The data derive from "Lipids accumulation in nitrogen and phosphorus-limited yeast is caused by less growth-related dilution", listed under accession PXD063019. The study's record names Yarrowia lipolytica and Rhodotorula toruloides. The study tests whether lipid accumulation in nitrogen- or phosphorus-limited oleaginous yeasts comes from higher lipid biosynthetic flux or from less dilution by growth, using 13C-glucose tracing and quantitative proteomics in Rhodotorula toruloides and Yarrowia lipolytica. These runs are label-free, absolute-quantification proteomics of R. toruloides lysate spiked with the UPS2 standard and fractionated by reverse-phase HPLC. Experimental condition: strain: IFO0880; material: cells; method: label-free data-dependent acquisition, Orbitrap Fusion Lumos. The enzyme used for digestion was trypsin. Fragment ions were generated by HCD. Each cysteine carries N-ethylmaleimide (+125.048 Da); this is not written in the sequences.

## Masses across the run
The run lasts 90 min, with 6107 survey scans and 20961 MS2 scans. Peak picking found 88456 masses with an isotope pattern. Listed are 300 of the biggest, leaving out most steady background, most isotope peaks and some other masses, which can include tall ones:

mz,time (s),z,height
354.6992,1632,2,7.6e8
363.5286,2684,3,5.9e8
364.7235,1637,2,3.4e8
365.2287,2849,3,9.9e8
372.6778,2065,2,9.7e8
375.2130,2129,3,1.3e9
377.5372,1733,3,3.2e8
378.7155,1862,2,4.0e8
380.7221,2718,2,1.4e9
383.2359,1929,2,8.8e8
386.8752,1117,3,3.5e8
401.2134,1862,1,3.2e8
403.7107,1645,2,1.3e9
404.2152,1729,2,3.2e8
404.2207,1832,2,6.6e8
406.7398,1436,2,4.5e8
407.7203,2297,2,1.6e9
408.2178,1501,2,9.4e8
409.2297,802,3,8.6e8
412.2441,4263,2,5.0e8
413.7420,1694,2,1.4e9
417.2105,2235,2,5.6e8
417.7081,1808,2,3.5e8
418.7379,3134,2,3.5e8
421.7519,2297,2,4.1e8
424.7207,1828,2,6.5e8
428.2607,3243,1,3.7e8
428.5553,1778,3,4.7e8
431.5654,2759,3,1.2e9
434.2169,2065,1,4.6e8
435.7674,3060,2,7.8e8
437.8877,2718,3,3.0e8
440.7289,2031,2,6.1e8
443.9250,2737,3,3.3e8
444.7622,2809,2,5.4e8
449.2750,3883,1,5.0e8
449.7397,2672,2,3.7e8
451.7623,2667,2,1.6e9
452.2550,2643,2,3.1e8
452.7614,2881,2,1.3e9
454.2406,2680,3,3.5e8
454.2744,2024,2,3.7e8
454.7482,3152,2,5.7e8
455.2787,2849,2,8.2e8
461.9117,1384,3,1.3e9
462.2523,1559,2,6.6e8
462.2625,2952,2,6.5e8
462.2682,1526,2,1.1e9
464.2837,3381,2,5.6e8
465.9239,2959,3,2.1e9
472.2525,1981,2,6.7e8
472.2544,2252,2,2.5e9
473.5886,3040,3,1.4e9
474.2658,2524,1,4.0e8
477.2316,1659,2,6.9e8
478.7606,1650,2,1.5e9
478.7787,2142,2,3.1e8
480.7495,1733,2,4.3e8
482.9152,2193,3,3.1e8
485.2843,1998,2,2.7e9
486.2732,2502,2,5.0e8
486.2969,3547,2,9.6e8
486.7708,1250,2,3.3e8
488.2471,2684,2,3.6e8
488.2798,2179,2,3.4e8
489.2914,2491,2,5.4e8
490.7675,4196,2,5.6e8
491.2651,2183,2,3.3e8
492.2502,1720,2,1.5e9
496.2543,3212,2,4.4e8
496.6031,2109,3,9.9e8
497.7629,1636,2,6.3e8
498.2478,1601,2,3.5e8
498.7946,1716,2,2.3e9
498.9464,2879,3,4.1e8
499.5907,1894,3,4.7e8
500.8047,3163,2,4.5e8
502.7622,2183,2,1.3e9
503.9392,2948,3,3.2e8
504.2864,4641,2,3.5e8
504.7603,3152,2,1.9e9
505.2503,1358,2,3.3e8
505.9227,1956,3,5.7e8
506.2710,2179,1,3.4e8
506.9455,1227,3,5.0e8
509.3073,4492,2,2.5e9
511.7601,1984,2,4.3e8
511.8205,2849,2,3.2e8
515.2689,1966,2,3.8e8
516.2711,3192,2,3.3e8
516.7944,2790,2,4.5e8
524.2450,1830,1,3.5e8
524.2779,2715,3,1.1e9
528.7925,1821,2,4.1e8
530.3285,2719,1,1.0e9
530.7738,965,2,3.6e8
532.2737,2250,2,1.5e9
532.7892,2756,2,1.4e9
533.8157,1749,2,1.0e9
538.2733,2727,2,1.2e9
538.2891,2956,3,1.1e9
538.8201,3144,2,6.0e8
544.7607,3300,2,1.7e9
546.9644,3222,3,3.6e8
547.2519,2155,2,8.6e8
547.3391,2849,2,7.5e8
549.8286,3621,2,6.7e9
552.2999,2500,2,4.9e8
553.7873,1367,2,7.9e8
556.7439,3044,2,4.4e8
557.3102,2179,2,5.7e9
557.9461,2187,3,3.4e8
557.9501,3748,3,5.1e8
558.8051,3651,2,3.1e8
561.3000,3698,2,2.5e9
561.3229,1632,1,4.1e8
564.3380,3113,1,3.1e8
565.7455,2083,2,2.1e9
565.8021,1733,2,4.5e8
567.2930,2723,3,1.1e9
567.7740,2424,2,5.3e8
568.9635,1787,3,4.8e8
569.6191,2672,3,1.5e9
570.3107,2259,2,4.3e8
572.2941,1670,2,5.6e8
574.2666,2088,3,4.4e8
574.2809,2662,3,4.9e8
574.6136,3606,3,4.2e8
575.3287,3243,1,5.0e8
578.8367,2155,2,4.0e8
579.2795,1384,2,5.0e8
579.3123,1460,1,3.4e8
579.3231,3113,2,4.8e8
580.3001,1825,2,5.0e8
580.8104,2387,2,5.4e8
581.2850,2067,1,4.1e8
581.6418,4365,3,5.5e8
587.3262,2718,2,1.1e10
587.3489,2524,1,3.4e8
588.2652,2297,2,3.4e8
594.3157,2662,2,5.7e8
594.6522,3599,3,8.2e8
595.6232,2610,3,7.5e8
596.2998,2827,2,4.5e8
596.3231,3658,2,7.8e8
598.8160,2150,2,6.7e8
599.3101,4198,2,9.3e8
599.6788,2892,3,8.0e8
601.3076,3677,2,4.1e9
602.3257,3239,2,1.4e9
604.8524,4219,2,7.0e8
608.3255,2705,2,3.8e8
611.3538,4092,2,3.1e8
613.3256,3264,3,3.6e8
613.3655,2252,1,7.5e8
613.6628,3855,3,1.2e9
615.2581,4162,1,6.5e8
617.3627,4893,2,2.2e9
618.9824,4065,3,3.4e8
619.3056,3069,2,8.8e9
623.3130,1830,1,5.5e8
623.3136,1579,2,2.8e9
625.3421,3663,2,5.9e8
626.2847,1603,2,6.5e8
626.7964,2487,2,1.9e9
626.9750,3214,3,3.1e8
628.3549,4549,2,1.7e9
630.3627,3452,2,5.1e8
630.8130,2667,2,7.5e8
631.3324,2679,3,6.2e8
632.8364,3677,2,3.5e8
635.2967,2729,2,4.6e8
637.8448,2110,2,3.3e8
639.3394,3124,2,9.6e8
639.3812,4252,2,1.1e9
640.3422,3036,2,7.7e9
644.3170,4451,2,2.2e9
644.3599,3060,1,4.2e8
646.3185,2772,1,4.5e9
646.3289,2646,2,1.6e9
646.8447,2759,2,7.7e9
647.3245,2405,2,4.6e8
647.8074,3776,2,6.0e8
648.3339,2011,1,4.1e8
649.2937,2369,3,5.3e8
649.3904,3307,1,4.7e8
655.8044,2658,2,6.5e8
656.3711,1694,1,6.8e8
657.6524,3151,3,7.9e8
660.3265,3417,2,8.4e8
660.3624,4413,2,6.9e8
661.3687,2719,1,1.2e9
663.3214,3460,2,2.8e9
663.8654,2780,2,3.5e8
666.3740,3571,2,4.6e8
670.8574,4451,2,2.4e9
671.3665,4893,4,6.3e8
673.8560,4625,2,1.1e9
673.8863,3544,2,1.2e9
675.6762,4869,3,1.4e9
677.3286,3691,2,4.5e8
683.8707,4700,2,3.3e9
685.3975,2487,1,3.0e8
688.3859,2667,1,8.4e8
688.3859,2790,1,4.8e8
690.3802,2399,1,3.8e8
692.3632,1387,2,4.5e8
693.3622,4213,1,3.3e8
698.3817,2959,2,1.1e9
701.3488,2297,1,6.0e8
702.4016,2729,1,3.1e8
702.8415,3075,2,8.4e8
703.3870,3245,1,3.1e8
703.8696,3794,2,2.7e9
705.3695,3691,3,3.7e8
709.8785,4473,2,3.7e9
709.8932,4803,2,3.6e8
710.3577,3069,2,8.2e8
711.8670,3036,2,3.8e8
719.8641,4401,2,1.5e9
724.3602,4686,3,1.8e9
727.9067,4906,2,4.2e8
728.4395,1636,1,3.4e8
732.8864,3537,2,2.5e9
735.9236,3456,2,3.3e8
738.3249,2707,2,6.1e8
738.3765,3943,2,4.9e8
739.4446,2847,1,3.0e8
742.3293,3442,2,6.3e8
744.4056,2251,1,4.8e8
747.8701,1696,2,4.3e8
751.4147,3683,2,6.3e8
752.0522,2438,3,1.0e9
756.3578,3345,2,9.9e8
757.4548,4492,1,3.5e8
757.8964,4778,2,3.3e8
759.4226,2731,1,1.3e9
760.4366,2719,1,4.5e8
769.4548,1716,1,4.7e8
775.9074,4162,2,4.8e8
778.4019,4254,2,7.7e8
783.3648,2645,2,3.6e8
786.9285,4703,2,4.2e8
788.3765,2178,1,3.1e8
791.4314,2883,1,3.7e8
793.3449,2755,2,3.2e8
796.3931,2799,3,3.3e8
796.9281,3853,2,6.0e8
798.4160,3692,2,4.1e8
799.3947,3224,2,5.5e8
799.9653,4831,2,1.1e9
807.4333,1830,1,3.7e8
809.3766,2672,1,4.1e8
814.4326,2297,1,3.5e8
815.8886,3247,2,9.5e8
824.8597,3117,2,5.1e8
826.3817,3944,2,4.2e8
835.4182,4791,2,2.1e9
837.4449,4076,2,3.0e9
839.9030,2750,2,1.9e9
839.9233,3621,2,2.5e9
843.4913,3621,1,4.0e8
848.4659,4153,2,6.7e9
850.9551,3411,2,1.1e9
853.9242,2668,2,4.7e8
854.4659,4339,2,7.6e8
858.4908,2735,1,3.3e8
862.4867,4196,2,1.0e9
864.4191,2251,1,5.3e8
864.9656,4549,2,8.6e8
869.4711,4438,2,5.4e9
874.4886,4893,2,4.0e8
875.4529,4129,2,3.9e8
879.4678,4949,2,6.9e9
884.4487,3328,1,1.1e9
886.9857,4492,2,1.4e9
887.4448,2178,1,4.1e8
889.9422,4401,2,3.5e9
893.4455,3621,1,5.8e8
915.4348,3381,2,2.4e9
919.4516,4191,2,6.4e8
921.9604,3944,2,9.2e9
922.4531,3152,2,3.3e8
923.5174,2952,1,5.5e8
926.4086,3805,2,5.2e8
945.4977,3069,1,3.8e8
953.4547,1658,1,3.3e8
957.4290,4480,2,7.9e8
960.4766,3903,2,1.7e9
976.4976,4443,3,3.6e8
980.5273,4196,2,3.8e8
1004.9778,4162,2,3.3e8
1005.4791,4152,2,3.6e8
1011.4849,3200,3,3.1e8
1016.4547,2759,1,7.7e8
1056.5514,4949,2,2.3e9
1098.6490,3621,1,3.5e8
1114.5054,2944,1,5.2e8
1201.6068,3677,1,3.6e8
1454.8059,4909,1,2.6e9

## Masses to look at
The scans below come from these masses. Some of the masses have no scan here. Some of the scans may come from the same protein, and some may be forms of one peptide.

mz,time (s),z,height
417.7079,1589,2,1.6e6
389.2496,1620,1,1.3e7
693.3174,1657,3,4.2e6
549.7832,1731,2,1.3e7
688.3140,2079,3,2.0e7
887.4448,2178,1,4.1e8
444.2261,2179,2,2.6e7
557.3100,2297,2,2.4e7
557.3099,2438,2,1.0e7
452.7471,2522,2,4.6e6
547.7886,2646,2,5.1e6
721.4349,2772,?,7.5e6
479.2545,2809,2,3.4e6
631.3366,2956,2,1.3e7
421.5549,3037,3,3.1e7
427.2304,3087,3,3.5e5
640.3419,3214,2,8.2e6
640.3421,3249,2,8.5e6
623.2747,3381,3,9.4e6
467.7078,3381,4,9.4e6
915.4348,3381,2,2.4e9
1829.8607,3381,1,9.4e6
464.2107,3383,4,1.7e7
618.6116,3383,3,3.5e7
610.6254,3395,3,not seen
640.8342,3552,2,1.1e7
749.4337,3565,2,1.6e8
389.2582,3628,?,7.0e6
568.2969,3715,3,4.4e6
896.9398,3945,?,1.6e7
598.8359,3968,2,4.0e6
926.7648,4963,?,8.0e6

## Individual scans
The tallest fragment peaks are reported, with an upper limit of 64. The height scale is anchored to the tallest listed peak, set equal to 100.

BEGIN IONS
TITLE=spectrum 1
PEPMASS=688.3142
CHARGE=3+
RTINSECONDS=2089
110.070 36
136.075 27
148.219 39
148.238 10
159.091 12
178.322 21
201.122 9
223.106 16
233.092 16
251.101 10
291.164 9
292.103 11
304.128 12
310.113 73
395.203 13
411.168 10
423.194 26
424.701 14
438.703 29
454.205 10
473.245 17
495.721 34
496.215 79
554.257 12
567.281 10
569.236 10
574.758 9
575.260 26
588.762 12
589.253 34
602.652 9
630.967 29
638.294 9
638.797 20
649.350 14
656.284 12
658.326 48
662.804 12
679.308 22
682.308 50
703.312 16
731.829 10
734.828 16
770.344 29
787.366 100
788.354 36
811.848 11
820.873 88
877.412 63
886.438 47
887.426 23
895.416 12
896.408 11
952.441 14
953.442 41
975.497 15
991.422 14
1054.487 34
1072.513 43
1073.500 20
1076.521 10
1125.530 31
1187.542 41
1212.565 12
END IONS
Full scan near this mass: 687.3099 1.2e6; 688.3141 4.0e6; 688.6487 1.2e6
Rank 1: DGHLTASGHN[Deamidated]WVEGQGSGPR
Certainty: 99%
What each peak is: y8 at 787.366; y16(2+) at 820.873; b10(2+) at 496.215; b3 at 310.113; y17(2+) at 877.412; b7 at 682.308; y7 at 658.326; y9 at 886.438; y10 at 1072.513; y11 at 1187.542; H immonium at 110.070; b11(2+) at 589.253; y18(3+) at 630.967; b9(2+) at 438.703; y15(2+) at 770.344; b4 at 423.194; b12(2+) at 638.797; y5 at 473.245; b13(2+) at 703.312; y14(2+) at 734.828; b10 at 991.422; a4 at 395.203; y12(2+) at 662.804; W immonium at 159.091; b3-H2O at 292.103; b14(2+) at 731.829

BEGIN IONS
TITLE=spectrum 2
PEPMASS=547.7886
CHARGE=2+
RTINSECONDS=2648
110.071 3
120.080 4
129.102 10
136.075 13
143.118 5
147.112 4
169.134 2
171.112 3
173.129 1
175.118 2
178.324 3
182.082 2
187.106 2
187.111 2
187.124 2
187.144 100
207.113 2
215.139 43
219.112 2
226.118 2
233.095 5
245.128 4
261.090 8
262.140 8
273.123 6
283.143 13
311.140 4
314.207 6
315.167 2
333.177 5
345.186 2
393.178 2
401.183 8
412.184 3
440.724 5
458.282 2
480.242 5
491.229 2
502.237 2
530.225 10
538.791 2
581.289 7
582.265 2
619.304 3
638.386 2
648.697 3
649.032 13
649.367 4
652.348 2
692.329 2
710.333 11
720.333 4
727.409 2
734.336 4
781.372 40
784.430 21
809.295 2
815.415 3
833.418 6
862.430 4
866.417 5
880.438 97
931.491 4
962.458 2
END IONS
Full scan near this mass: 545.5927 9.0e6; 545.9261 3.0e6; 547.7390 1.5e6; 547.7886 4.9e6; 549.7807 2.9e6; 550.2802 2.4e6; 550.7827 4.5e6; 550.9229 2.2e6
Rank 1: TIVAETFADK
Certainty: 99%
What each peak is: a2 at 187.144; y8 at 880.438; b2 at 215.139; y7 at 781.372; y6 at 710.333; y1-H2O at 129.102; y2 at 262.140; y5 at 581.289; b3 at 314.207; y4 at 480.242; VA-CO internal at 143.118; y8(2+) at 440.724; y3 at 333.177; F immonium at 120.080; y8-H2O at 862.430; y1 at 147.112; VA internal at 171.112; precursor-H2O(2+) at 538.791; y6-H2O at 692.329; FA internal at 219.112; y3-H2O at 315.167

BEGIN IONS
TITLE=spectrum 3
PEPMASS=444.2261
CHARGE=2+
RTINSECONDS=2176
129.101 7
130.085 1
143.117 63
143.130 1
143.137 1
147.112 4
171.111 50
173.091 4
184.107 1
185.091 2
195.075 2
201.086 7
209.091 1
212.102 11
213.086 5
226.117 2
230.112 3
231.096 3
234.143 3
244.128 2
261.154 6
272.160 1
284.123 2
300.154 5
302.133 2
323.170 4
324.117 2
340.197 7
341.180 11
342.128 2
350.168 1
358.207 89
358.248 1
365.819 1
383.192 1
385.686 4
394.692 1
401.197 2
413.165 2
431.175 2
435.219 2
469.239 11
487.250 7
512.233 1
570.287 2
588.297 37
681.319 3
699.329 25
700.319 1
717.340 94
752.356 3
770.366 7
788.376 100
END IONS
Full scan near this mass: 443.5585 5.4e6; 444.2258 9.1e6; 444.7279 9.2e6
Rank 1: VAETEPNK
Certainty: 99%
What each peak is: y7 at 788.376; y6 at 717.340; y3 at 358.207; a2 at 143.117; b2 at 171.111; y5 at 588.297; y6-H2O at 699.329; y3-NH3 at 341.180; PN internal at 212.102; y4-H2O at 469.239; y7-H2O at 770.366; AE internal at 201.086; y3-H2O at 340.197; y4 at 487.250; y1-H2O at 129.101; y2 at 261.154; ET-H2O internal at 213.086; b3 at 300.154; y7-H2O(2+) at 385.686; AE-CO internal at 173.091; y1 at 147.112; ET internal at 231.096; b4 at 401.197; precursor-H2O(2+) at 435.219; y4(2+) at 244.128; AET internal at 302.133; AET-H2O internal at 284.123; y5-H2O at 570.287; AETE internal at 431.175; y1-NH3 at 130.085; y7(2+) at 394.692; b5-H2O at 512.233; PN-CO internal at 184.107; b4-H2O at 383.192; y6-NH3 at 700.319; a3 at 272.160; y6-H2O(2+) at 350.168

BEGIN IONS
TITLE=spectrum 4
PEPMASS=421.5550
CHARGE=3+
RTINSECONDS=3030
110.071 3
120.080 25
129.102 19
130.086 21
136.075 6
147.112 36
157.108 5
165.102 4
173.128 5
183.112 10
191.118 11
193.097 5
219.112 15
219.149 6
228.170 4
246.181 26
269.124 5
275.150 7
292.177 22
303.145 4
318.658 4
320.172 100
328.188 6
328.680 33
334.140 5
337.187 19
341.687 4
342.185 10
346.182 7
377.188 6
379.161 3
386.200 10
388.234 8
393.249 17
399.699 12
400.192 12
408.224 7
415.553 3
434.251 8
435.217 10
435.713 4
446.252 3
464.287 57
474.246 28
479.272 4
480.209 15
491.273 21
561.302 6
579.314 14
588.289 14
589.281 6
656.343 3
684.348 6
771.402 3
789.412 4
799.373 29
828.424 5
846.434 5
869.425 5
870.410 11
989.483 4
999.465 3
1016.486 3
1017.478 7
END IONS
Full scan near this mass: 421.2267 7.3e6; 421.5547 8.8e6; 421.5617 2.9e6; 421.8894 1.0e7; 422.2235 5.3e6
Rank 1: RYPGN[Ammonia-loss]LDAFVK
Certainty: 35%
What each peak is: b2 at 320.172; y4 at 464.287; y1 at 147.112; b7 at 799.373; b4 at 474.246; y2 at 246.181; F immonium at 120.080; a2 at 292.177; y1-NH3 at 130.086; y1-H2O at 129.102; y3 at 393.249; AF internal at 219.112; PGN[Ammonia-loss]LD internal at 480.209; y5 at 579.314; b7(2+) at 400.192; b8 at 870.410; AF-CO internal at 191.118; b9 at 1017.478; y5-H2O at 561.302; Y immonium at 136.075; b6 at 684.348; DAF internal at 334.140; y8-H2O at 828.424; y8 at 846.434; y7 at 789.412; b2-NH3 at 303.145; y2-H2O at 228.170; b8(2+) at 435.713; a9 at 989.483; y7-H2O at 771.402; b9-H2O at 999.465; precursor-H2O(3+) at 415.553; a4 at 446.252

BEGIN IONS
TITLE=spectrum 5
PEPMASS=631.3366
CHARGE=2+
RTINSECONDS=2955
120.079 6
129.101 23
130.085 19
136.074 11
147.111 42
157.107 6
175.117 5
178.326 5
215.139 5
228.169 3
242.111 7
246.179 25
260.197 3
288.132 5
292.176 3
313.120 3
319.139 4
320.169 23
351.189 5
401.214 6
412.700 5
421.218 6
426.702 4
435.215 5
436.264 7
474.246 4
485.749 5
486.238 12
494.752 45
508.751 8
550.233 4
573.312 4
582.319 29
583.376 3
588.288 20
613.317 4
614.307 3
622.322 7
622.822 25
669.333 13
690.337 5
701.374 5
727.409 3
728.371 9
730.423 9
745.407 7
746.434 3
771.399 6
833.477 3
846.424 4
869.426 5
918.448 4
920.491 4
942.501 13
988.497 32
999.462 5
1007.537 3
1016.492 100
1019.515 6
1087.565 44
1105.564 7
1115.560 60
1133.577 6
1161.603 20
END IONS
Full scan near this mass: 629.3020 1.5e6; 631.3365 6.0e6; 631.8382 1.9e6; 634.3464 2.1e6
Rank 1: RYPGNLD[Dehydrated]AFVK
Certainty: 90%
What each peak is: b9 at 1016.492; b10 at 1115.560; y10-H2O at 1087.565; y1 at 147.111; a9 at 988.497; y2 at 246.179; precursor-NH3(2+) at 622.822; b2 at 320.169; y1-H2O at 129.101; b5 at 588.288; y1-NH3 at 130.085; y9 at 942.501; Y immonium at 136.074; b9(2+) at 508.751; y10 at 1105.564; F immonium at 120.079; y7-NH3 at 771.399; b8(2+) at 435.215; b8 at 869.426; b6(2+) at 351.189; b6 at 701.374; b9-NH3 at 999.462; b8-NH3(2+) at 426.702; b4 at 474.246; a2 at 292.176; y2-H2O at 228.169

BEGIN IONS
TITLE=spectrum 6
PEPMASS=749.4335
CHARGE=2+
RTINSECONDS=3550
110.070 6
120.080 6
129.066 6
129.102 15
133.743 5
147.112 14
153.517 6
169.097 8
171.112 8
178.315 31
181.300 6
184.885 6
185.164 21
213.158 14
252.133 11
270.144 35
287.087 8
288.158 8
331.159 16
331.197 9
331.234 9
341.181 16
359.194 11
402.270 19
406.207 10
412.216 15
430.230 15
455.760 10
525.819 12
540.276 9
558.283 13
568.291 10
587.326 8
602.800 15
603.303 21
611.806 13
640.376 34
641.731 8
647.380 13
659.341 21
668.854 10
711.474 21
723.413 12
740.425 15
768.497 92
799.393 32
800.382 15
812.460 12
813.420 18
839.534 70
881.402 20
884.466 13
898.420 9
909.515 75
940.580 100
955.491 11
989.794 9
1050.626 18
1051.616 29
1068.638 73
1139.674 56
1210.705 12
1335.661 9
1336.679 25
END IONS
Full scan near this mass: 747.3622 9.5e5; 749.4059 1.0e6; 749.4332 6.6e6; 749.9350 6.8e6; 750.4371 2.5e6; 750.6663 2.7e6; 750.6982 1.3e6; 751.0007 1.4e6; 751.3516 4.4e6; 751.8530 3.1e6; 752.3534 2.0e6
Rank 1: VSTAAQTAGPLVAAIK
Certainty: 99%
What each peak is: y10 at 940.580; y8 at 768.497; y11 at 1068.638; y9 at 839.534; y12 at 1139.674; b3-H2O at 270.144; y11-NH3 at 1051.616; y7 at 711.474; b7 at 659.341; LV-CO internal at 185.164; y4 at 402.270; y11-H2O at 1050.626; b4-H2O at 341.181; STAA internal at 331.159; b5 at 430.230; precursor-H2O(2+) at 740.425; b5-H2O at 412.216; y1-H2O at 129.102; y1 at 147.112; LV internal at 213.158; y14-H2O(2+) at 647.380; b6 at 558.283; y13 at 1210.705; y11-H2O(2+) at 525.819; b4 at 359.194; a4 at 331.197; y3 at 331.234; b6-H2O at 540.276; VA internal at 171.112; b3 at 288.158; b2-H2O at 169.097; AG internal at 129.066

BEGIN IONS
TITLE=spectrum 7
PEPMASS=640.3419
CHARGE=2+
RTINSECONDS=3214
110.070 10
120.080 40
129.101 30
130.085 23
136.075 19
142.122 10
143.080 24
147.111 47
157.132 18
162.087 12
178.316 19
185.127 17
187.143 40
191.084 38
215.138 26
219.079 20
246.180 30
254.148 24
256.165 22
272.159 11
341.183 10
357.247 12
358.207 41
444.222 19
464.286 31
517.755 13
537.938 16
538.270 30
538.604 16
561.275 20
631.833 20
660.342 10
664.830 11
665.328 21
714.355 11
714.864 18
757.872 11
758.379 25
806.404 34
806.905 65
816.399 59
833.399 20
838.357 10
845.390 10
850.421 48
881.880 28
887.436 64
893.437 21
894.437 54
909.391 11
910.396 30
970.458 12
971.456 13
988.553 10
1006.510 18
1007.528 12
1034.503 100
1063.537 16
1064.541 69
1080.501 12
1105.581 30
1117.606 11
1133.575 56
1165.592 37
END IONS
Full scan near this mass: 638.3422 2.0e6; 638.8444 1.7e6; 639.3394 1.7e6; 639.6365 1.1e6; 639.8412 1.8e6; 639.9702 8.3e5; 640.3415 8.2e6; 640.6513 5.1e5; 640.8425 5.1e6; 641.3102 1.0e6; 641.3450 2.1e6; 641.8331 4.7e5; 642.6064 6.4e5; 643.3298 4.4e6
Against scan 5, this peptide measures about 18.01 Da heavier. The peaks in common include that scan's y1 and y2. Shifted by that mass, divided by the ion's charge: that scan's b8 to 887.436, b8(2+) to 444.222, b9 to 1034.503, b9(2+) to 517.755, b10 to 1133.575.
Rank 1: RYPGNLDAFVK
Certainty: 90%
What each peak is: b9 at 1034.503; b8 at 887.436; b7 at 816.399; b10 at 1133.575; y1 at 147.111; F immonium at 120.080; y4 at 464.286; y1-H2O at 129.101; y2 at 246.180; a10 at 1105.581; y1-NH3 at 130.085; precursor-NH3(2+) at 631.833; Y immonium at 136.075; b8(2+) at 444.222; a9 at 1006.510; b9(2+) at 517.755

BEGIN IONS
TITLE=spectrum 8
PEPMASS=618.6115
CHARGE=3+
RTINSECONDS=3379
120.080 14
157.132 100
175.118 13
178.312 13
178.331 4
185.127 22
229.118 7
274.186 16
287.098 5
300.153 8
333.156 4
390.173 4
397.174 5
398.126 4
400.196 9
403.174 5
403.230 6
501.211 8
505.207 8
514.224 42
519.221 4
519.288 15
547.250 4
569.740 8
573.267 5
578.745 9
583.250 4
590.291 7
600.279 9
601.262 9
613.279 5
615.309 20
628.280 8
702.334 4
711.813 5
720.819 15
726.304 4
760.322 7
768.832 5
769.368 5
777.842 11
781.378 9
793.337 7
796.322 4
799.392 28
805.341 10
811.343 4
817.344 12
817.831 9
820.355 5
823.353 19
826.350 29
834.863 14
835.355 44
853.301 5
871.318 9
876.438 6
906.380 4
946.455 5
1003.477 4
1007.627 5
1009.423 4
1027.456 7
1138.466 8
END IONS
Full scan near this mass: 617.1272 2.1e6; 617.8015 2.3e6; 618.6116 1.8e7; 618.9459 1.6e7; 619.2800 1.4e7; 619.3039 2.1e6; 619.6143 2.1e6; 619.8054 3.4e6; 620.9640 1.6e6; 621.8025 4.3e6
Rank 1: AIDNGQVEGFPSPDEVR and an aluminium ion in place of three protons (+23.958 Da), position not fixed by the fragments
Certainty: 90%
What each peak is: a2 at 157.132; y15(2+) at 835.355; y15-H2O(2+) at 826.350; y7 at 799.392; b2 at 185.127; y5 at 615.309; y2 at 274.186; y13(2+) at 720.819; F immonium at 120.080; y1 at 175.118; y14(2+) at 777.842; y7(2+) at 400.196; y10(2+) at 578.745; y7-H2O at 781.378; y10-H2O at 1138.466; y11(2+) at 628.280; y10-H2O(2+) at 569.740; b3 at 300.153; ID internal at 229.118; y3 at 403.230; y13-H2O(2+) at 711.813; DNG internal at 287.098; y8 at 946.455; b4-NH3 at 397.174; y14-H2O(2+) at 768.832; y9 at 1003.477; y6 at 702.334

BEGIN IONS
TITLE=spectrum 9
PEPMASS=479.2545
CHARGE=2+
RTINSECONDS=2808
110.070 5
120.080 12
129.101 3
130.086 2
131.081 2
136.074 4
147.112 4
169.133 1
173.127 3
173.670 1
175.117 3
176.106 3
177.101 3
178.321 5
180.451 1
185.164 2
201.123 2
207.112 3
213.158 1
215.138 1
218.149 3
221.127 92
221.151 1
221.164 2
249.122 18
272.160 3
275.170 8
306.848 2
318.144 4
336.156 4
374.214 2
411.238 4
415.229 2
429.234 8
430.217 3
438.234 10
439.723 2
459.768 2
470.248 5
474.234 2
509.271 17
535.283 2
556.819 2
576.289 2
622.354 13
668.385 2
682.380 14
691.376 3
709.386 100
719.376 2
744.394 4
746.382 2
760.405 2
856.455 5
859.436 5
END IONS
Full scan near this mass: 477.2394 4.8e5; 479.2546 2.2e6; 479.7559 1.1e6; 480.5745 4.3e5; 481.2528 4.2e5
Rank 1: TFSLAYGAK
Certainty: 99%
What each peak is: y7 at 709.386; a2 at 221.127; b2 at 249.122; y5 at 509.271; y6 at 622.354; F immonium at 120.080; y4 at 438.234; y3 at 275.170; y8 at 856.455; precursor-H2O(2+) at 470.248; b3-H2O at 318.144; b3 at 336.156; Y immonium at 136.074; y1 at 147.112; y1-H2O at 129.101; y7-H2O at 691.376; SLA internal at 272.160; y2 at 218.149; y2-NH3 at 201.123; y1-NH3 at 130.086

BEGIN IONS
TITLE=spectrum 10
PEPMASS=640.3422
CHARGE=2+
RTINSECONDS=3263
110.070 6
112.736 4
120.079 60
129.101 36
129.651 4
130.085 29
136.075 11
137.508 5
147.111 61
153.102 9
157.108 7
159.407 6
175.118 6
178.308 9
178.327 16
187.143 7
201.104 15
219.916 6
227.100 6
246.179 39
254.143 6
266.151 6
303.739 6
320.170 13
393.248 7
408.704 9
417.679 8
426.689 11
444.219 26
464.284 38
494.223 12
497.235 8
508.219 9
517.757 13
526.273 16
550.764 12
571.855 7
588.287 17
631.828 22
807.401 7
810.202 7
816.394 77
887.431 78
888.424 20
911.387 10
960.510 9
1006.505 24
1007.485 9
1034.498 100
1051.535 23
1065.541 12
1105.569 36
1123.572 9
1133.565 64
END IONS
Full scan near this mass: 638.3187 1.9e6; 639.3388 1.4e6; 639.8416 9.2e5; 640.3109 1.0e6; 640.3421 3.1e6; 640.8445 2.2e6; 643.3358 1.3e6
Same precursor as scan 7. The peaks in common include that scan's b8, b8(2+), b9, b9(2+), b10, y1, y2 and y4.
Rank 1: RYPGNLDAFVK
Certainty: 99%
What each peak is: b9 at 1034.498; b8 at 887.431; b7 at 816.394; b10 at 1133.565; y1 at 147.111; F immonium at 120.079; y2 at 246.179; y4 at 464.284; y10-H2O at 1105.569; y1-H2O at 129.101; y1-NH3 at 130.085; b8(2+) at 444.219; a9 at 1006.505; precursor-NH3(2+) at 631.828; b5 at 588.287; b2 at 320.170; b9(2+) at 517.757; Y immonium at 136.075; y10 at 1123.572; b7(2+) at 408.704; y9 at 960.510; PGNLD internal at 497.235; y3 at 393.248

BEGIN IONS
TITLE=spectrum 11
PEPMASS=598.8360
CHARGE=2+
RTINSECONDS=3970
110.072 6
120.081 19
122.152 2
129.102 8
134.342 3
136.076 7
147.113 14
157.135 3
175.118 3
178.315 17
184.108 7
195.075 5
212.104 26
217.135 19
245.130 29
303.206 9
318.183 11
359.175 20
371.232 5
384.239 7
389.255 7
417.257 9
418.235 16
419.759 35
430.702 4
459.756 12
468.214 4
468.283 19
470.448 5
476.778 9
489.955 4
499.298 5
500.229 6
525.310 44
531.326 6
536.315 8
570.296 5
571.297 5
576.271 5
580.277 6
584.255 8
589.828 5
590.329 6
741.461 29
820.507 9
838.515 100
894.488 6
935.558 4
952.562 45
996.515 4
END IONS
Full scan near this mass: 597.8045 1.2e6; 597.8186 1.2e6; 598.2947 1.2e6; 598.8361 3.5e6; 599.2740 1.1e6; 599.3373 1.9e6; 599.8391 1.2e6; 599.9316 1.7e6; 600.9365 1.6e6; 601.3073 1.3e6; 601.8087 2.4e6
Rank 1: FPNPPLLDGVK
Certainty: 99%
What each peak is: y8 at 838.515; y9 at 952.562; y10(2+) at 525.310; y8(2+) at 419.759; b2 at 245.130; y7 at 741.461; PN internal at 212.104; b3 at 359.175; a2 at 217.135; F immonium at 120.081; y4 at 418.235; y1 at 147.113; y3 at 303.206; y8-H2O at 820.507; y9(2+) at 476.778; PPLLD internal at 536.315; PN-CO internal at 184.108; y5 at 531.326; precursor-NH3(2+) at 590.329; b8 at 894.488; y7(2+) at 371.232; precursor-H2O(2+) at 589.828

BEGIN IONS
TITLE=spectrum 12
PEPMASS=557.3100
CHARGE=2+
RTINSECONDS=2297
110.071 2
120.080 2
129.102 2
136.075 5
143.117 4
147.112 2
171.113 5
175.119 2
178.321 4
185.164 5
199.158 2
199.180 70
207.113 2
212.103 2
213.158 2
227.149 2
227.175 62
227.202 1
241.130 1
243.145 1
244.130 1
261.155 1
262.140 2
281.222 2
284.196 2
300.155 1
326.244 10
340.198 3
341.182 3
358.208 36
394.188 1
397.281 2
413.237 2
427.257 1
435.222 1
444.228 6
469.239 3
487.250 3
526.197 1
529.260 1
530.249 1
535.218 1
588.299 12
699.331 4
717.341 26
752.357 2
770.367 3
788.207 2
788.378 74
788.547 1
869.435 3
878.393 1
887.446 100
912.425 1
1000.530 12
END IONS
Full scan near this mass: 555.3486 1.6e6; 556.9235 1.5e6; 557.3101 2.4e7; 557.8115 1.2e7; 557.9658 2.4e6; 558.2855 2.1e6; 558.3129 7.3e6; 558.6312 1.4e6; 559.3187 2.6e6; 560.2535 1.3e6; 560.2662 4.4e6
Against scan 3, the neutral mass is about 226.17 Da heavier. Recurring here: that scan's y1, y2, y3, y4, y5, y6 and y7. Moved by the same mass: scan 3's b2 to 397.281 (b4 here).
Rank 1: LLVAETEPNK
Certainty: 99%
What each peak is: y8 at 887.446; y7 at 788.378; a2 at 199.180; b2 at 227.175; y3 at 358.208; y6 at 717.341; y9 at 1000.530; y5 at 588.299; b3 at 326.244; y8(2+) at 444.228; VA internal at 171.113; LV-CO internal at 185.164; y6-H2O at 699.331; VA-CO internal at 143.117; y4-H2O at 469.239; y3-NH3 at 341.182; y7-H2O at 770.367; y3-H2O at 340.198; y8-H2O at 869.435; y4 at 487.250; y1 at 147.112; PN internal at 212.103; y1-H2O at 129.102; LV internal at 213.158; LVAE internal at 413.237; LVA internal at 284.196; b4 at 397.281; y8-H2O(2+) at 435.222; y2 at 261.155; y2-NH3 at 244.130; VAE internal at 300.155; y2-H2O at 243.145

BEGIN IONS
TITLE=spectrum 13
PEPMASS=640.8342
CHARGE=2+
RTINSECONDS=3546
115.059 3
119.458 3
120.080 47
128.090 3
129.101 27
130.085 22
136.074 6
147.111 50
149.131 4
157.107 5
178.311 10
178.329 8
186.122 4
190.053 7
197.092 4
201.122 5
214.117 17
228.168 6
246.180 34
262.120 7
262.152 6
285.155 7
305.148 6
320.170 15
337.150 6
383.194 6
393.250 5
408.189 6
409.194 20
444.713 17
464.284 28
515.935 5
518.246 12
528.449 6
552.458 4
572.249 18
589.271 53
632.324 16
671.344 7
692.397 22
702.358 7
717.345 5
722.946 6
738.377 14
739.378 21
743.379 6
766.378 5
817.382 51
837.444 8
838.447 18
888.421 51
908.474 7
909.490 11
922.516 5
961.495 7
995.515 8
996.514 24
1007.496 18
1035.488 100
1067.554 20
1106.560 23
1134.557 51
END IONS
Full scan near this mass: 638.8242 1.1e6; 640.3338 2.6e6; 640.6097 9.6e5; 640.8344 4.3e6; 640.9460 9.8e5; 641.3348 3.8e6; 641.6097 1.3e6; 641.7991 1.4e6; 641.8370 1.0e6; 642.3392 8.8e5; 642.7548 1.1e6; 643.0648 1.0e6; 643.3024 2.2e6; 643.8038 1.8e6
Compared with scan 10, the neutral mass is about 0.98 Da heavier. Recurring here: scan 10's b2, y1, y2, y3 and y4. Moved by the same mass, divided by the ion's charge: that scan's b5 to 589.271, b7 to 817.382, b7(2+) to 409.194, b8 to 888.421, b8(2+) to 444.713.
Rank 1: RYPGN[Deamidated]LDAFVK
Certainty: 98%
What each peak is: b9 at 1035.488; b5 at 589.271; b7 at 817.382; b8 at 888.421; b10 at 1134.557; y1 at 147.111; F immonium at 120.080; y2 at 246.180; y4 at 464.284; y1-H2O at 129.101; y10-H2O at 1106.560; y6 at 692.397; y1-NH3 at 130.085; b7(2+) at 409.194; b5-NH3 at 572.249; a9 at 1007.496; b8(2+) at 444.713; precursor-NH3(2+) at 632.324; b2 at 320.170; b9(2+) at 518.246; y9 at 961.495; b6 at 702.358; y2-H2O at 228.168; PGN[Deamidated]L internal at 383.194; Y immonium at 136.074; y3 at 393.250

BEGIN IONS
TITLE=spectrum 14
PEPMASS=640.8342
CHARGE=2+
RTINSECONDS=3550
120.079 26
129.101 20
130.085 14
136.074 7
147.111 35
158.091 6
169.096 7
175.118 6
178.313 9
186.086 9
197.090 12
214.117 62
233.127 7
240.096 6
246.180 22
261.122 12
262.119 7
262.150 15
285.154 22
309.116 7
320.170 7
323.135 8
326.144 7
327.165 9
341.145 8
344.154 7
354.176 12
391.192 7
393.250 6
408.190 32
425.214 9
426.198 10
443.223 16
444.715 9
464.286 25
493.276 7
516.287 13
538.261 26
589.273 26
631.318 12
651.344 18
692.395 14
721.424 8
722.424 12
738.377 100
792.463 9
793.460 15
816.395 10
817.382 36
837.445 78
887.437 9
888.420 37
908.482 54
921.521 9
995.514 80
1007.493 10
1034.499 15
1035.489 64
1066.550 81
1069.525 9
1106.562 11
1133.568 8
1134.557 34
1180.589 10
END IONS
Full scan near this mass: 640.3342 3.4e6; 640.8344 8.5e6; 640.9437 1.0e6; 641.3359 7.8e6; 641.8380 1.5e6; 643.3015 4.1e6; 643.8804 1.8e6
The same precursor as scan 13 and at about the same time. The peaks in common include that scan's b8(2+), b9, b10, y1, y2, y3, y4 and y6.
Rank 1: RYPGN[Deamidated]LDAFVK
Certainty: 98%
What each peak is: b9 at 1035.489; b8 at 888.420; b7 at 817.382; y1 at 147.111; b10 at 1134.557; b5 at 589.273; F immonium at 120.079; y4 at 464.286; y2 at 246.180; y1-H2O at 129.101; y1-NH3 at 130.085; y6 at 692.395; y10-H2O at 1106.562; a9 at 1007.493; b8(2+) at 444.715; Y immonium at 136.074; b2 at 320.170; y3 at 393.250

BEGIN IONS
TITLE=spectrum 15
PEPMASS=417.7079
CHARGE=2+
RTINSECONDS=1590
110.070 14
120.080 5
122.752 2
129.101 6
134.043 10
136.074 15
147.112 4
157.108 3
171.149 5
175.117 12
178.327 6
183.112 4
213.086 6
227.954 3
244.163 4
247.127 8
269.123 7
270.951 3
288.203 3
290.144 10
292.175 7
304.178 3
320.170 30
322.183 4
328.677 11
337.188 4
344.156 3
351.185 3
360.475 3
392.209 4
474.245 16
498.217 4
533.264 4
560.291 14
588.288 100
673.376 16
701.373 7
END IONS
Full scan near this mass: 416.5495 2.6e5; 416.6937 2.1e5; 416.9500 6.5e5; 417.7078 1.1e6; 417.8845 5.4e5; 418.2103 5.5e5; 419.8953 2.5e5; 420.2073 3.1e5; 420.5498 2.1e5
Relative to scan 5, the neutral mass is about 427.26 Da lighter. Shared peaks include that scan's b2, b4, b5, b6 and b6(2+).
Rank 1: RYPGNLD
Certainty: 85%
What each peak is: b5 at 588.288; b2 at 320.170; b4 at 474.245; a6 at 673.376; Y immonium at 136.074; a5 at 560.291; y1 at 134.043; y2 at 247.127; a2 at 292.175; b6 at 701.373; PGN internal at 269.123; y5-NH3 at 498.217; b6(2+) at 351.185

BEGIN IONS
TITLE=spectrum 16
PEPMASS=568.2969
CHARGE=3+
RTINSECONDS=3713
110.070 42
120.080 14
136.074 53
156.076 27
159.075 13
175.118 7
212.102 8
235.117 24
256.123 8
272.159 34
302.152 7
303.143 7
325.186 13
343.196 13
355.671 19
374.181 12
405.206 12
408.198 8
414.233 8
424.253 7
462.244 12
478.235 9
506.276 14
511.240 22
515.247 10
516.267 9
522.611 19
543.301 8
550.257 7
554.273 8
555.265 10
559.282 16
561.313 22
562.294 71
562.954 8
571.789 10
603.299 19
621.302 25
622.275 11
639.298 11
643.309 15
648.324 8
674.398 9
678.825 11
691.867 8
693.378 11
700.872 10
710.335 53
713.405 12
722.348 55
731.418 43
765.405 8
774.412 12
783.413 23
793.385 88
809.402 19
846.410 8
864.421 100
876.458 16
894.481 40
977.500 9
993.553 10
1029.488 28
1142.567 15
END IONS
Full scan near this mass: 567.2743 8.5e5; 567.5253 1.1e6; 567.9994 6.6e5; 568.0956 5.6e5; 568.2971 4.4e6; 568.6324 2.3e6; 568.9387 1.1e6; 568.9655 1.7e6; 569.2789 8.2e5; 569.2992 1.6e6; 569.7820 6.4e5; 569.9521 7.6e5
Rank 1: HPNLVIGYVAQHAFH
Certainty: 99%
What each peak is: precursor-H2O(3+) at 562.294; y6 at 710.335; Y immonium at 136.074; b7 at 731.418; H immonium at 110.070; b8 at 894.481; y9 at 1029.488; y1 at 156.076; b2 at 235.117; y14(2+) at 783.413; b5 at 561.313; y4 at 511.240; y7 at 809.402; y6(2+) at 355.671; y14(3+) at 522.611; y10 at 1142.567; F immonium at 120.080; PNL internal at 325.186; b7-H2O at 713.405; y3 at 374.181; y7(2+) at 405.206; b4 at 462.244; b14(2+) at 774.412; y5-NH3 at 622.275; y5 at 639.298; y9(2+) at 515.247; b9 at 993.553; y10(2+) at 571.789; b13(2+) at 700.872; b6 at 674.398; y4(2+) at 256.123; b13-H2O(2+) at 691.867; b5-H2O at 543.301; PN internal at 212.102; b14-H2O(2+) at 765.405; AQHA internal at 408.198; y2 at 303.143; PNLV internal at 424.253

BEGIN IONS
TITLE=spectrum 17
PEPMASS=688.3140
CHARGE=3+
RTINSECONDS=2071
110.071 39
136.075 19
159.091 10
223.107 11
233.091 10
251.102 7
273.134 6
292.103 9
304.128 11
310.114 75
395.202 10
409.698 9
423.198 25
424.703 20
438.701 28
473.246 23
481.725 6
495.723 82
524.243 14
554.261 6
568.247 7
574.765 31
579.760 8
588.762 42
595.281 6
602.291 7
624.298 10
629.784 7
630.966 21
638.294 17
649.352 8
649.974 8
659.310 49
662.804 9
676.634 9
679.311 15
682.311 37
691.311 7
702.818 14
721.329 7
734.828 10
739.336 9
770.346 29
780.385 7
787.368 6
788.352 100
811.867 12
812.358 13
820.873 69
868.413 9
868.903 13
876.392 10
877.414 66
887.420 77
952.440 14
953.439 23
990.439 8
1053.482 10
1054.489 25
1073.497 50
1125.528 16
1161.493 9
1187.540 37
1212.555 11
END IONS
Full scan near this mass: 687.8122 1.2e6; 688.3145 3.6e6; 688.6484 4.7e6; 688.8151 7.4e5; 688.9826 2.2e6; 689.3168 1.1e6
Same precursor as scan 1 and at about the same time. A modification may sit on another residue here, which would move the fragments between the two sites. The peaks in common include that scan's y5, y11, y12(2+), y14(2+), y15(2+), y16(2+), y17(2+) and y18(3+).
Rank 1: DGHLTASGHNWVEGQ[Deamidated]GSGPR
Certainty: 98%
What each peak is: y8 at 788.352; b10(2+) at 495.723; y9 at 887.420; b3 at 310.114; y16(2+) at 820.873; y17(2+) at 877.414; y10 at 1073.497; y7 at 659.310; b11(2+) at 588.762; H immonium at 110.071; b7 at 682.311; y11 at 1187.540; y15(2+) at 770.346; b9(2+) at 438.701; b4 at 423.198; y5 at 473.246; y18(3+) at 630.966; b12(2+) at 638.294; b13(2+) at 702.818; b5 at 524.243; y16-NH3(2+) at 812.358; y17-NH3(2+) at 868.903; y16-H2O(2+) at 811.867; y14(2+) at 734.828; b9 at 876.392; a4 at 395.202; W immonium at 159.091; y12(2+) at 662.804; b8 at 739.336; b3-H2O at 292.103; y17-H2O(2+) at 868.413; b10 at 990.439; y19(3+) at 649.974; b11-H2O(2+) at 579.760; b8-H2O at 721.329; y6 at 602.291; y13(2+) at 691.311; b12-NH3(2+) at 629.784; b6 at 595.281

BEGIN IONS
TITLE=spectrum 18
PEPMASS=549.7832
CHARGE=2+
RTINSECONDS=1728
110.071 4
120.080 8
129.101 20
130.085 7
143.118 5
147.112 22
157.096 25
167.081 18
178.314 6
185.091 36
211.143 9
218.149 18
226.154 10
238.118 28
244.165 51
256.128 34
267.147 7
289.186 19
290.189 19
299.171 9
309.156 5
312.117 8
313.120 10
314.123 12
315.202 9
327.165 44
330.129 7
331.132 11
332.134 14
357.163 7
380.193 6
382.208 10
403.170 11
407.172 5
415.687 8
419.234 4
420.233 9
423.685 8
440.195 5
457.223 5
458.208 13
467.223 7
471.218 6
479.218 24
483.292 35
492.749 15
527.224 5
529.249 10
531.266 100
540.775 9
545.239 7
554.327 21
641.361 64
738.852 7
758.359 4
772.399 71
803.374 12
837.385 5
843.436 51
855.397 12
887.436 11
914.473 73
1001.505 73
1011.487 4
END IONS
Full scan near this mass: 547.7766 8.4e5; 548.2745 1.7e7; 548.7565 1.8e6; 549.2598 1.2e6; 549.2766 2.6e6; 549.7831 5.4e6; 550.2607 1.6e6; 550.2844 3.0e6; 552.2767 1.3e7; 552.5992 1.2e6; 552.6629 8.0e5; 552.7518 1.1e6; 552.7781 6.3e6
Rank 1: PSAAMSAPAAPK
Certainty: 99%
What each peak is: y11 at 1001.505; y10 at 914.473; y8 at 772.399; y7 at 641.361; y2 at 244.165; y9 at 843.436; b4 at 327.165; b2 at 185.091; y5 at 483.292; b3 at 256.128; b3-H2O at 238.118; a2 at 157.096; y1 at 147.112; y6 at 554.327; y1-H2O at 129.101; b2-H2O at 167.081; b5 at 458.208; b10 at 855.397; y2-H2O at 226.154; a4 at 299.171; precursor-H2O(2+) at 540.775; y3 at 315.202; b6 at 545.239; y1-NH3 at 130.085; b6-H2O at 527.224; b10-H2O at 837.385; b5-H2O at 440.195; b4-H2O at 309.156

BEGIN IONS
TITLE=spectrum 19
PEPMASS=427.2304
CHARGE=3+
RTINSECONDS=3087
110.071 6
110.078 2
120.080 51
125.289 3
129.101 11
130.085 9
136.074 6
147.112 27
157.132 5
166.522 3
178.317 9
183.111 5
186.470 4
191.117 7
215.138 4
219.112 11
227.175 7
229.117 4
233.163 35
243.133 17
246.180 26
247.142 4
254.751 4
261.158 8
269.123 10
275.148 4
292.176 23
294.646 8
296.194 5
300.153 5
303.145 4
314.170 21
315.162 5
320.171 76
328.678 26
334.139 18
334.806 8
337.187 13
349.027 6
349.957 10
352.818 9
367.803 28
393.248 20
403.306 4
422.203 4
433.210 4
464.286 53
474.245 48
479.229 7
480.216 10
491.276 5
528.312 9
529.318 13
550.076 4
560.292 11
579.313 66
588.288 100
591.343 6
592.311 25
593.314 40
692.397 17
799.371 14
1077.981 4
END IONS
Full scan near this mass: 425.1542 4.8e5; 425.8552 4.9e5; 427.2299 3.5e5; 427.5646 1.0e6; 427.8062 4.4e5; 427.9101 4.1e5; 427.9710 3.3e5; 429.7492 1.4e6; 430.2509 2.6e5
Same neutral mass as scan 7, at another charge, but 2 min earlier. Shared peaks include that scan's y1, y2 and y4.
Rank 1: RYPGNLDAFVK
Certainty: 99%
What each peak is: b5 at 588.288; b2 at 320.171; y5 at 579.313; y4 at 464.286; F immonium at 120.080; b4 at 474.245; y1 at 147.112; y2 at 246.180; a2 at 292.176; y3 at 393.248; DAF internal at 334.139; y6 at 692.397; b7-NH3 at 799.371; a5 at 560.292; y1-H2O at 129.101; AF internal at 219.112; PGN internal at 269.123; y1-NH3 at 130.085; b5(2+) at 294.646; AF-CO internal at 191.117; Y immonium at 136.074; LDA internal at 300.153; LD internal at 229.117; b2-NH3 at 303.145; DAFV internal at 433.210; FV internal at 247.142

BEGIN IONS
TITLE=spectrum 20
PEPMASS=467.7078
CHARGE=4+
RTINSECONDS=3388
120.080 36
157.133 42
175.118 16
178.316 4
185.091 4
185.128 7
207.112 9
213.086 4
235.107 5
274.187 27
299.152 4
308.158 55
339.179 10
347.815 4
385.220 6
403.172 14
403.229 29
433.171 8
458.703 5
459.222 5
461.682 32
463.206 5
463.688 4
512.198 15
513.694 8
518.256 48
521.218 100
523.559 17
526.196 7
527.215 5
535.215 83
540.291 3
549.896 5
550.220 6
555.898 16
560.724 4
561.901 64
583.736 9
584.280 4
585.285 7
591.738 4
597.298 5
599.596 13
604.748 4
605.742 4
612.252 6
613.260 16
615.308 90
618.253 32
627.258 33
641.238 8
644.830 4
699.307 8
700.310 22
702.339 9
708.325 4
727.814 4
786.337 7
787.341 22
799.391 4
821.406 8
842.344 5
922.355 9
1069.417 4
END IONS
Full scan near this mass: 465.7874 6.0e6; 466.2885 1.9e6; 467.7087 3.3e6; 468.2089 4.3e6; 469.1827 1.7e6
Compared with scan 8, this peptide measures about 13.99 Da heavier. The peaks in common include that scan's b2, y1, y2, y3, y5, y6 and y7. Shifted by that mass, divided by the ion's charge: that scan's y13(2+) to 727.814, y15(2+) to 842.344.
Rank 1: AIDNGQVEGFPSPDEVR plus a calcium ion in place of two protons (+37.947 Da), site not determined
Certainty: 90%
What each peak is: y5 at 615.308; y5(2+) at 308.158; y4 at 518.256; a2 at 157.133; F immonium at 120.080; y3 at 403.229; y2 at 274.187; y1 at 175.118; b9 at 922.355; y6 at 702.339; y12(2+) at 699.307; b2 at 185.128; y3-H2O at 385.220; y5-H2O at 597.298; y15(2+) at 842.344; precursor-H2O(4+) at 463.206; y5-H2O(2+) at 299.152; b10 at 1069.417; y13(2+) at 727.814; y7 at 799.391

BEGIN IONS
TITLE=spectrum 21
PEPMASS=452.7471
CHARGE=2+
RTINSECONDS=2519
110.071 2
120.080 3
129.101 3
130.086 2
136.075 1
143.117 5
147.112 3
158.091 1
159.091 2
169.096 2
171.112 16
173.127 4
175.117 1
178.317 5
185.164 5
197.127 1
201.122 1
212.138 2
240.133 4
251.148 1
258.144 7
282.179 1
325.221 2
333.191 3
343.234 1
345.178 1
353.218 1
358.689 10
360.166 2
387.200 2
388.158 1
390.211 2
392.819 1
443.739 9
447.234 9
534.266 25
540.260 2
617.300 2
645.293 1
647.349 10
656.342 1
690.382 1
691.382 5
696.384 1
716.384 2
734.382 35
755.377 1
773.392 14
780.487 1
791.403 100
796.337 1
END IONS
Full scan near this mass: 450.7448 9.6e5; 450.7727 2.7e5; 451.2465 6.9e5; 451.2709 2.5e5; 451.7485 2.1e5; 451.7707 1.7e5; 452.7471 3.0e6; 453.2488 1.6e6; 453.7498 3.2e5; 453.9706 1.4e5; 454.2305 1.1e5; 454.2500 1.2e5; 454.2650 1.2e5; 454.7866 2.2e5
Rank 1: IGSLSGGWK
Certainty: 99%
What each peak is: y8 at 791.403; y7 at 734.382; y5 at 534.266; b2 at 171.112; y8-H2O at 773.392; y6 at 647.349; y7-H2O(2+) at 358.689; precursor-H2O(2+) at 443.739; y4 at 447.234; b3 at 258.144; a2 at 143.117; SL-CO internal at 173.127; b3-H2O at 240.133; y2 at 333.191; y1 at 147.112; y1-H2O at 129.101; y8-H2O(2+) at 387.200; y3 at 390.211; W immonium at 159.091; y1-NH3 at 130.086; SL internal at 201.122; SGGW internal at 388.158; b4-H2O at 353.218; GSLS internal at 345.178

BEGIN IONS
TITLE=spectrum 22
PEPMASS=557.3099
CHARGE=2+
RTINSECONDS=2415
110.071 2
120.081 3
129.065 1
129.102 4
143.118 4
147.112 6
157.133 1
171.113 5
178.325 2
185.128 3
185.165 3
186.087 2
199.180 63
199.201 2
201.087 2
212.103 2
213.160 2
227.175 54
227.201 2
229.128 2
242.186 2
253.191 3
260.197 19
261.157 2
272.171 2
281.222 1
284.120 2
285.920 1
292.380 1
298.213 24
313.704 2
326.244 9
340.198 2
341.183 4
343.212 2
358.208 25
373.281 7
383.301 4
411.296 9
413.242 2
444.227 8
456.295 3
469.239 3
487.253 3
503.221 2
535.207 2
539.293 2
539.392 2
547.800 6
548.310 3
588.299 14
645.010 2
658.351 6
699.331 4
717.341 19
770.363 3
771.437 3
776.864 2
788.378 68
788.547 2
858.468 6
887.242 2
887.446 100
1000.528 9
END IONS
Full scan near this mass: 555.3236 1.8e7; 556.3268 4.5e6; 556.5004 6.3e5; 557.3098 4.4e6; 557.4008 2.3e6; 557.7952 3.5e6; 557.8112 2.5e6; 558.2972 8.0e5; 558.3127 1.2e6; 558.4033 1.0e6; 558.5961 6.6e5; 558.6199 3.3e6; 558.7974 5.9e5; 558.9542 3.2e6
The same precursor as scan 12, but 2 min later. The peaks in common include that scan's y3, y4, y5, y6, y7, y8, y8(2+) and y9.
Rank 1: LLVAETEPNK
Certainty: 99%
What each peak is: y8 at 887.446; y7 at 788.378; a2 at 199.180; b2 at 227.175; y3 at 358.208; y6 at 717.341; y5 at 588.299; y9 at 1000.528; b3 at 326.244; y8(2+) at 444.227; y1 at 147.112; VA internal at 171.113; y1-H2O at 129.102; y6-H2O at 699.331; VA-CO internal at 143.118; y3-NH3 at 341.183; y4 at 487.253; LV-CO internal at 185.165; precursor-H2O(2+) at 548.310; y4-H2O at 469.239; y7-H2O at 770.363; PN internal at 212.103; AE internal at 201.087; y2 at 261.157; LVAE internal at 413.242; y3-H2O at 340.198; LV internal at 213.160

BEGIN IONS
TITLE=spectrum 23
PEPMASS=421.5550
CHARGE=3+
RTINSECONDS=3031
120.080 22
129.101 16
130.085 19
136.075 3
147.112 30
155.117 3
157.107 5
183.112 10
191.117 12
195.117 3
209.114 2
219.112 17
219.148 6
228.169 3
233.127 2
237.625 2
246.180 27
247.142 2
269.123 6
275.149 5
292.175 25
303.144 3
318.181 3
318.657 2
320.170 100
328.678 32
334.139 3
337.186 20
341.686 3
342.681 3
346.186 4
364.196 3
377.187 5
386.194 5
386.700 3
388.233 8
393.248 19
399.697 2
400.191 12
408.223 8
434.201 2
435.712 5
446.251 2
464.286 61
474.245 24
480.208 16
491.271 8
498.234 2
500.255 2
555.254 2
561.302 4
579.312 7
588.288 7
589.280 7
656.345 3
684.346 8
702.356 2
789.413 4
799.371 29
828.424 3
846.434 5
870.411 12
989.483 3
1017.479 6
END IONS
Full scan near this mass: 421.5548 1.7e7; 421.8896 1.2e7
Rank 1: RYPGN[Ammonia-loss]LDAFVK
Certainty: 40%
What each peak is: b2 at 320.170; y4 at 464.286; y1 at 147.112; b7 at 799.371; y2 at 246.180; a2 at 292.175; b4 at 474.245; F immonium at 120.080; y1-NH3 at 130.085; y3 at 393.248; AF internal at 219.112; PGN[Ammonia-loss]LD internal at 480.208; y1-H2O at 129.101; b8 at 870.411; AF-CO internal at 191.117; b7(2+) at 400.191; b6 at 684.346; y5 at 579.312; b9 at 1017.479; FV-CO internal at 219.148; b8(2+) at 435.712; y8 at 846.434; y7 at 789.413; y5-H2O at 561.302; y2-H2O at 228.169; DAF internal at 334.139; a9 at 989.483; b2-NH3 at 303.144; y7-NH3(2+) at 386.700; AFV internal at 318.181; Y immonium at 136.075; y8-H2O at 828.424; b6(2+) at 342.681; a6 at 656.345; b4(2+) at 237.625; a4 at 446.251; b3(2+) at 209.114; FV internal at 247.142

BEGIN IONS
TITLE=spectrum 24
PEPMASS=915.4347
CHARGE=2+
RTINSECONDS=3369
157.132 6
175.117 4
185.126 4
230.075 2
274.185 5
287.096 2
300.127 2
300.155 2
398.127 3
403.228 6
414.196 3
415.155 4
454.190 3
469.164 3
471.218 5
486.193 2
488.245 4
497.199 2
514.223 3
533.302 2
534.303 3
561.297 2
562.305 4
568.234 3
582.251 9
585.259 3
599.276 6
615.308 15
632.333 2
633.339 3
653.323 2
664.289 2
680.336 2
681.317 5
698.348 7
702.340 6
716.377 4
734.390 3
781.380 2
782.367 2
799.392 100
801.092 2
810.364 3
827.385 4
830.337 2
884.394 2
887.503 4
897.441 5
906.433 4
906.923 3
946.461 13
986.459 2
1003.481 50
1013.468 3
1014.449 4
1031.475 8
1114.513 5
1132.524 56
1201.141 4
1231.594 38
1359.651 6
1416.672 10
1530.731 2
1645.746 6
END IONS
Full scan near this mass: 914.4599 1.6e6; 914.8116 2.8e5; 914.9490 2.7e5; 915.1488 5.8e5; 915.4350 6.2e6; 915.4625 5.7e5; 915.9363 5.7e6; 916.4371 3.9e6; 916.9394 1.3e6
Against scan 8, this peptide measures about 23.96 Da lighter. Shared peaks include that scan's y1, y2, y3, y5, y6, y7, y8 and y9.
Rank 1: AIDNGQVEGFPSPDEVR
Certainty: 99%
What each peak is: y7 at 799.392; y10 at 1132.524; y9 at 1003.481; y11 at 1231.594; y5 at 615.308; y8 at 946.461; y13 at 1416.672; b6-NH3 at 582.251; b10 at 1031.475; b7 at 698.348; a2 at 157.132; b6 at 599.276; y15 at 1645.746; y3 at 403.228; y6 at 702.340; y12 at 1359.651; b7-NH3 at 681.317; y10-H2O at 1114.513; y2 at 274.185; b5 at 471.218; precursor-H2O(2+) at 906.433; y1 at 175.117; b10-NH3 at 1014.449; b8 at 827.385; b2 at 185.126; DNGQ internal at 415.155; precursor-NH3(2+) at 906.923; b4 at 414.196; b5-NH3 at 454.190; b10-H2O at 1013.468; b8-NH3 at 810.364; y9-NH3 at 986.459; NGQ internal at 300.127; DN internal at 230.075; y7-H2O at 781.380; DNG internal at 287.096; b3 at 300.155; y7-NH3 at 782.367; y12(2+) at 680.336

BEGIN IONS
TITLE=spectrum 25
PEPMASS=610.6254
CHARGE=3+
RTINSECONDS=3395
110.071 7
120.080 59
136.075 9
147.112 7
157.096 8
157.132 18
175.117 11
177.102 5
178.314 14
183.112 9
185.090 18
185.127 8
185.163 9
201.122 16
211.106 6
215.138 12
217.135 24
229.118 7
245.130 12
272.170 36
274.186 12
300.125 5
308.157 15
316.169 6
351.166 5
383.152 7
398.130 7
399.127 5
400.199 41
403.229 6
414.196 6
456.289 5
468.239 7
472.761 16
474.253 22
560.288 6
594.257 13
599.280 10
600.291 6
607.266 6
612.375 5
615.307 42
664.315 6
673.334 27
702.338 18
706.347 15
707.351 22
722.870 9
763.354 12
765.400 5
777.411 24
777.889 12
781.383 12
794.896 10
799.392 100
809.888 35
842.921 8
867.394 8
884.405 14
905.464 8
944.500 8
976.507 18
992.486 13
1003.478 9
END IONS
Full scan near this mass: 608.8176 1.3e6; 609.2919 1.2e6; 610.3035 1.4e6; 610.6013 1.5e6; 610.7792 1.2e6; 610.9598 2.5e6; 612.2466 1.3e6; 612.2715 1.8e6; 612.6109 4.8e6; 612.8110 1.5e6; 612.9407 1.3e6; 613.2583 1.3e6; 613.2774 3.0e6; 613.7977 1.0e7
The same neutral mass as scan 24, at another charge and at about the same time. Shared peaks include that scan's b6, y1, y2, y3, y5, y6, y7 and y9.
Rank 1: AIDNGQVEGFPSPDEVR
Certainty: 99%
What each peak is: y7 at 799.392; F immonium at 120.080; y5 at 615.307; y7(2+) at 400.199; PS internal at 185.090; y6 at 702.338; a2 at 157.132; ID-CO internal at 201.122; y5(2+) at 308.157; b9 at 884.405; y2 at 274.186; FP internal at 245.130; y7-H2O at 781.383; y1 at 175.117; b6 at 599.280; y9 at 1003.478; PS-CO internal at 157.096; b2 at 185.127; ID internal at 229.118; b4 at 414.196; y3 at 403.229

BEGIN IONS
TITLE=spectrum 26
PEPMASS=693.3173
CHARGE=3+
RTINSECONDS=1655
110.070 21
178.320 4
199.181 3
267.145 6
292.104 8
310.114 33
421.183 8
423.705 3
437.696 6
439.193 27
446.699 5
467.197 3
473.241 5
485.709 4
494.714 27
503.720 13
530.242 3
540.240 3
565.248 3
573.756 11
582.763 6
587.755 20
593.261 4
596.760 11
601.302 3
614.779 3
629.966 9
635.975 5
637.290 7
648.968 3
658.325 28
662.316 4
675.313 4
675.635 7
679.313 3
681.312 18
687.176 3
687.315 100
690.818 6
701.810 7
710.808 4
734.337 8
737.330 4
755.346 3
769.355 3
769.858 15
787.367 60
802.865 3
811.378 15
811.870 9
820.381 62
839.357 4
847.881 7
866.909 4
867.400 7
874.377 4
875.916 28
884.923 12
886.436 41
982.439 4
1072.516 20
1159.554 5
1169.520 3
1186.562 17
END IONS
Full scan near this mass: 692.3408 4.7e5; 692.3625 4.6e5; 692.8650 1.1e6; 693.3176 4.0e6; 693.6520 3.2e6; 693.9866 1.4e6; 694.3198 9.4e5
Rank 1: unidentified

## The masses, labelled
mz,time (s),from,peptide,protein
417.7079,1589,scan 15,RYPGNLD,Elongation factor 3 (A0A061AZA9)
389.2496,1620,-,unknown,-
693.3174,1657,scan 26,unknown,-
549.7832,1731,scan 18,PSAAMSAPAAPK,Elongation factor 3 (A0A061AZA9)
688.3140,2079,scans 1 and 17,DGHLTASGHN[Deamidated]WVEGQGSGPR,Elongation factor 3 (A0A061AZA9)
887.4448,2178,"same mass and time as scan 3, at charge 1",VAETEPNK,Elongation factor 3 (A0A061AZA9)
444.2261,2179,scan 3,VAETEPNK,Elongation factor 3 (A0A061AZA9)
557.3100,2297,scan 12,LLVAETEPNK,Elongation factor 3 (A0A061AZA9)
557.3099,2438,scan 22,LLVAETEPNK,Elongation factor 3 (A0A061AZA9)
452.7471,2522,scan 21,IGSLSGGWK,Elongation factor 3 (A0A061AZA9)
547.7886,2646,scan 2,TIVAETFADK,Elongation factor 3 (A0A061AZA9)
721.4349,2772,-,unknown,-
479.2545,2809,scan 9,TFSLAYGAK,Elongation factor 3 (A0A061AZA9)
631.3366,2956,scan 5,RYPGNLD[Dehydrated]AFVK,Elongation factor 3 (A0A061AZA9)
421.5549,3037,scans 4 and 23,RYPGN[Ammonia-loss]LDAFVK (only a guess),"Elongation factor 3 (A0A061AZA9), if the peptide is right"
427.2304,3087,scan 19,RYPGNLDAFVK,Elongation factor 3 (A0A061AZA9)
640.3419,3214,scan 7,RYPGNLDAFVK,Elongation factor 3 (A0A061AZA9)
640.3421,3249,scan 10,RYPGNLDAFVK,Elongation factor 3 (A0A061AZA9)
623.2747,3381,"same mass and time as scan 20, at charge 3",AIDNGQVEGFPSPDEVR with a calcium ion in place of two protons (+37.947 Da) (unlocalised),Elongation factor 3 (A0A061AZA9)
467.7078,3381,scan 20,"AIDNGQVEGFPSPDEVR, carrying a calcium ion in place of two protons (+37.947 Da) at an undetermined site",Elongation factor 3 (A0A061AZA9)
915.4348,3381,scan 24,AIDNGQVEGFPSPDEVR,Elongation factor 3 (A0A061AZA9)
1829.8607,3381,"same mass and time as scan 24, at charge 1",AIDNGQVEGFPSPDEVR,Elongation factor 3 (A0A061AZA9)
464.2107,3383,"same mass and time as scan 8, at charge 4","AIDNGQVEGFPSPDEVR, carrying an aluminium ion in place of three protons (+23.958 Da) at an undetermined site",Elongation factor 3 (A0A061AZA9)
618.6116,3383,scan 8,AIDNGQVEGFPSPDEVR with an aluminium ion in place of three protons (+23.958 Da); the site is not settled,Elongation factor 3 (A0A061AZA9)
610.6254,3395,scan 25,AIDNGQVEGFPSPDEVR,Elongation factor 3 (A0A061AZA9)
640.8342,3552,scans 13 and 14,RYPGN[Deamidated]LDAFVK,Elongation factor 3 (A0A061AZA9)
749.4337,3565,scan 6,VSTAAQTAGPLVAAIK,Elongation factor 3 (A0A061AZA9)
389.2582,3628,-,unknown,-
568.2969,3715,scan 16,HPNLVIGYVAQHAFH,Elongation factor 3 (A0A061AZA9)
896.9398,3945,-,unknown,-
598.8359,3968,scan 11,FPNPPLLDGVK,Elongation factor 3 (A0A061AZA9)
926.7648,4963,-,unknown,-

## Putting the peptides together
- Scans 1, 2, 3, 5, 6, 7, 8, 9, 10, 11, 12, 13, 14, 15, 16, 17, 18, 19, 20, 21, 22, 24 and 25: 13 peptides of Elongation factor 3 (RHTO0S_07e00760g, A0A061AZA9). These scans cover residues 2-13, 120-129, 363-378, 470-478, 510-526, 578-586, 658-668, 689-699, 752-761, 768-782 and 998-1017 of its 1073 residues. Scans 4 and 23 may belong here too.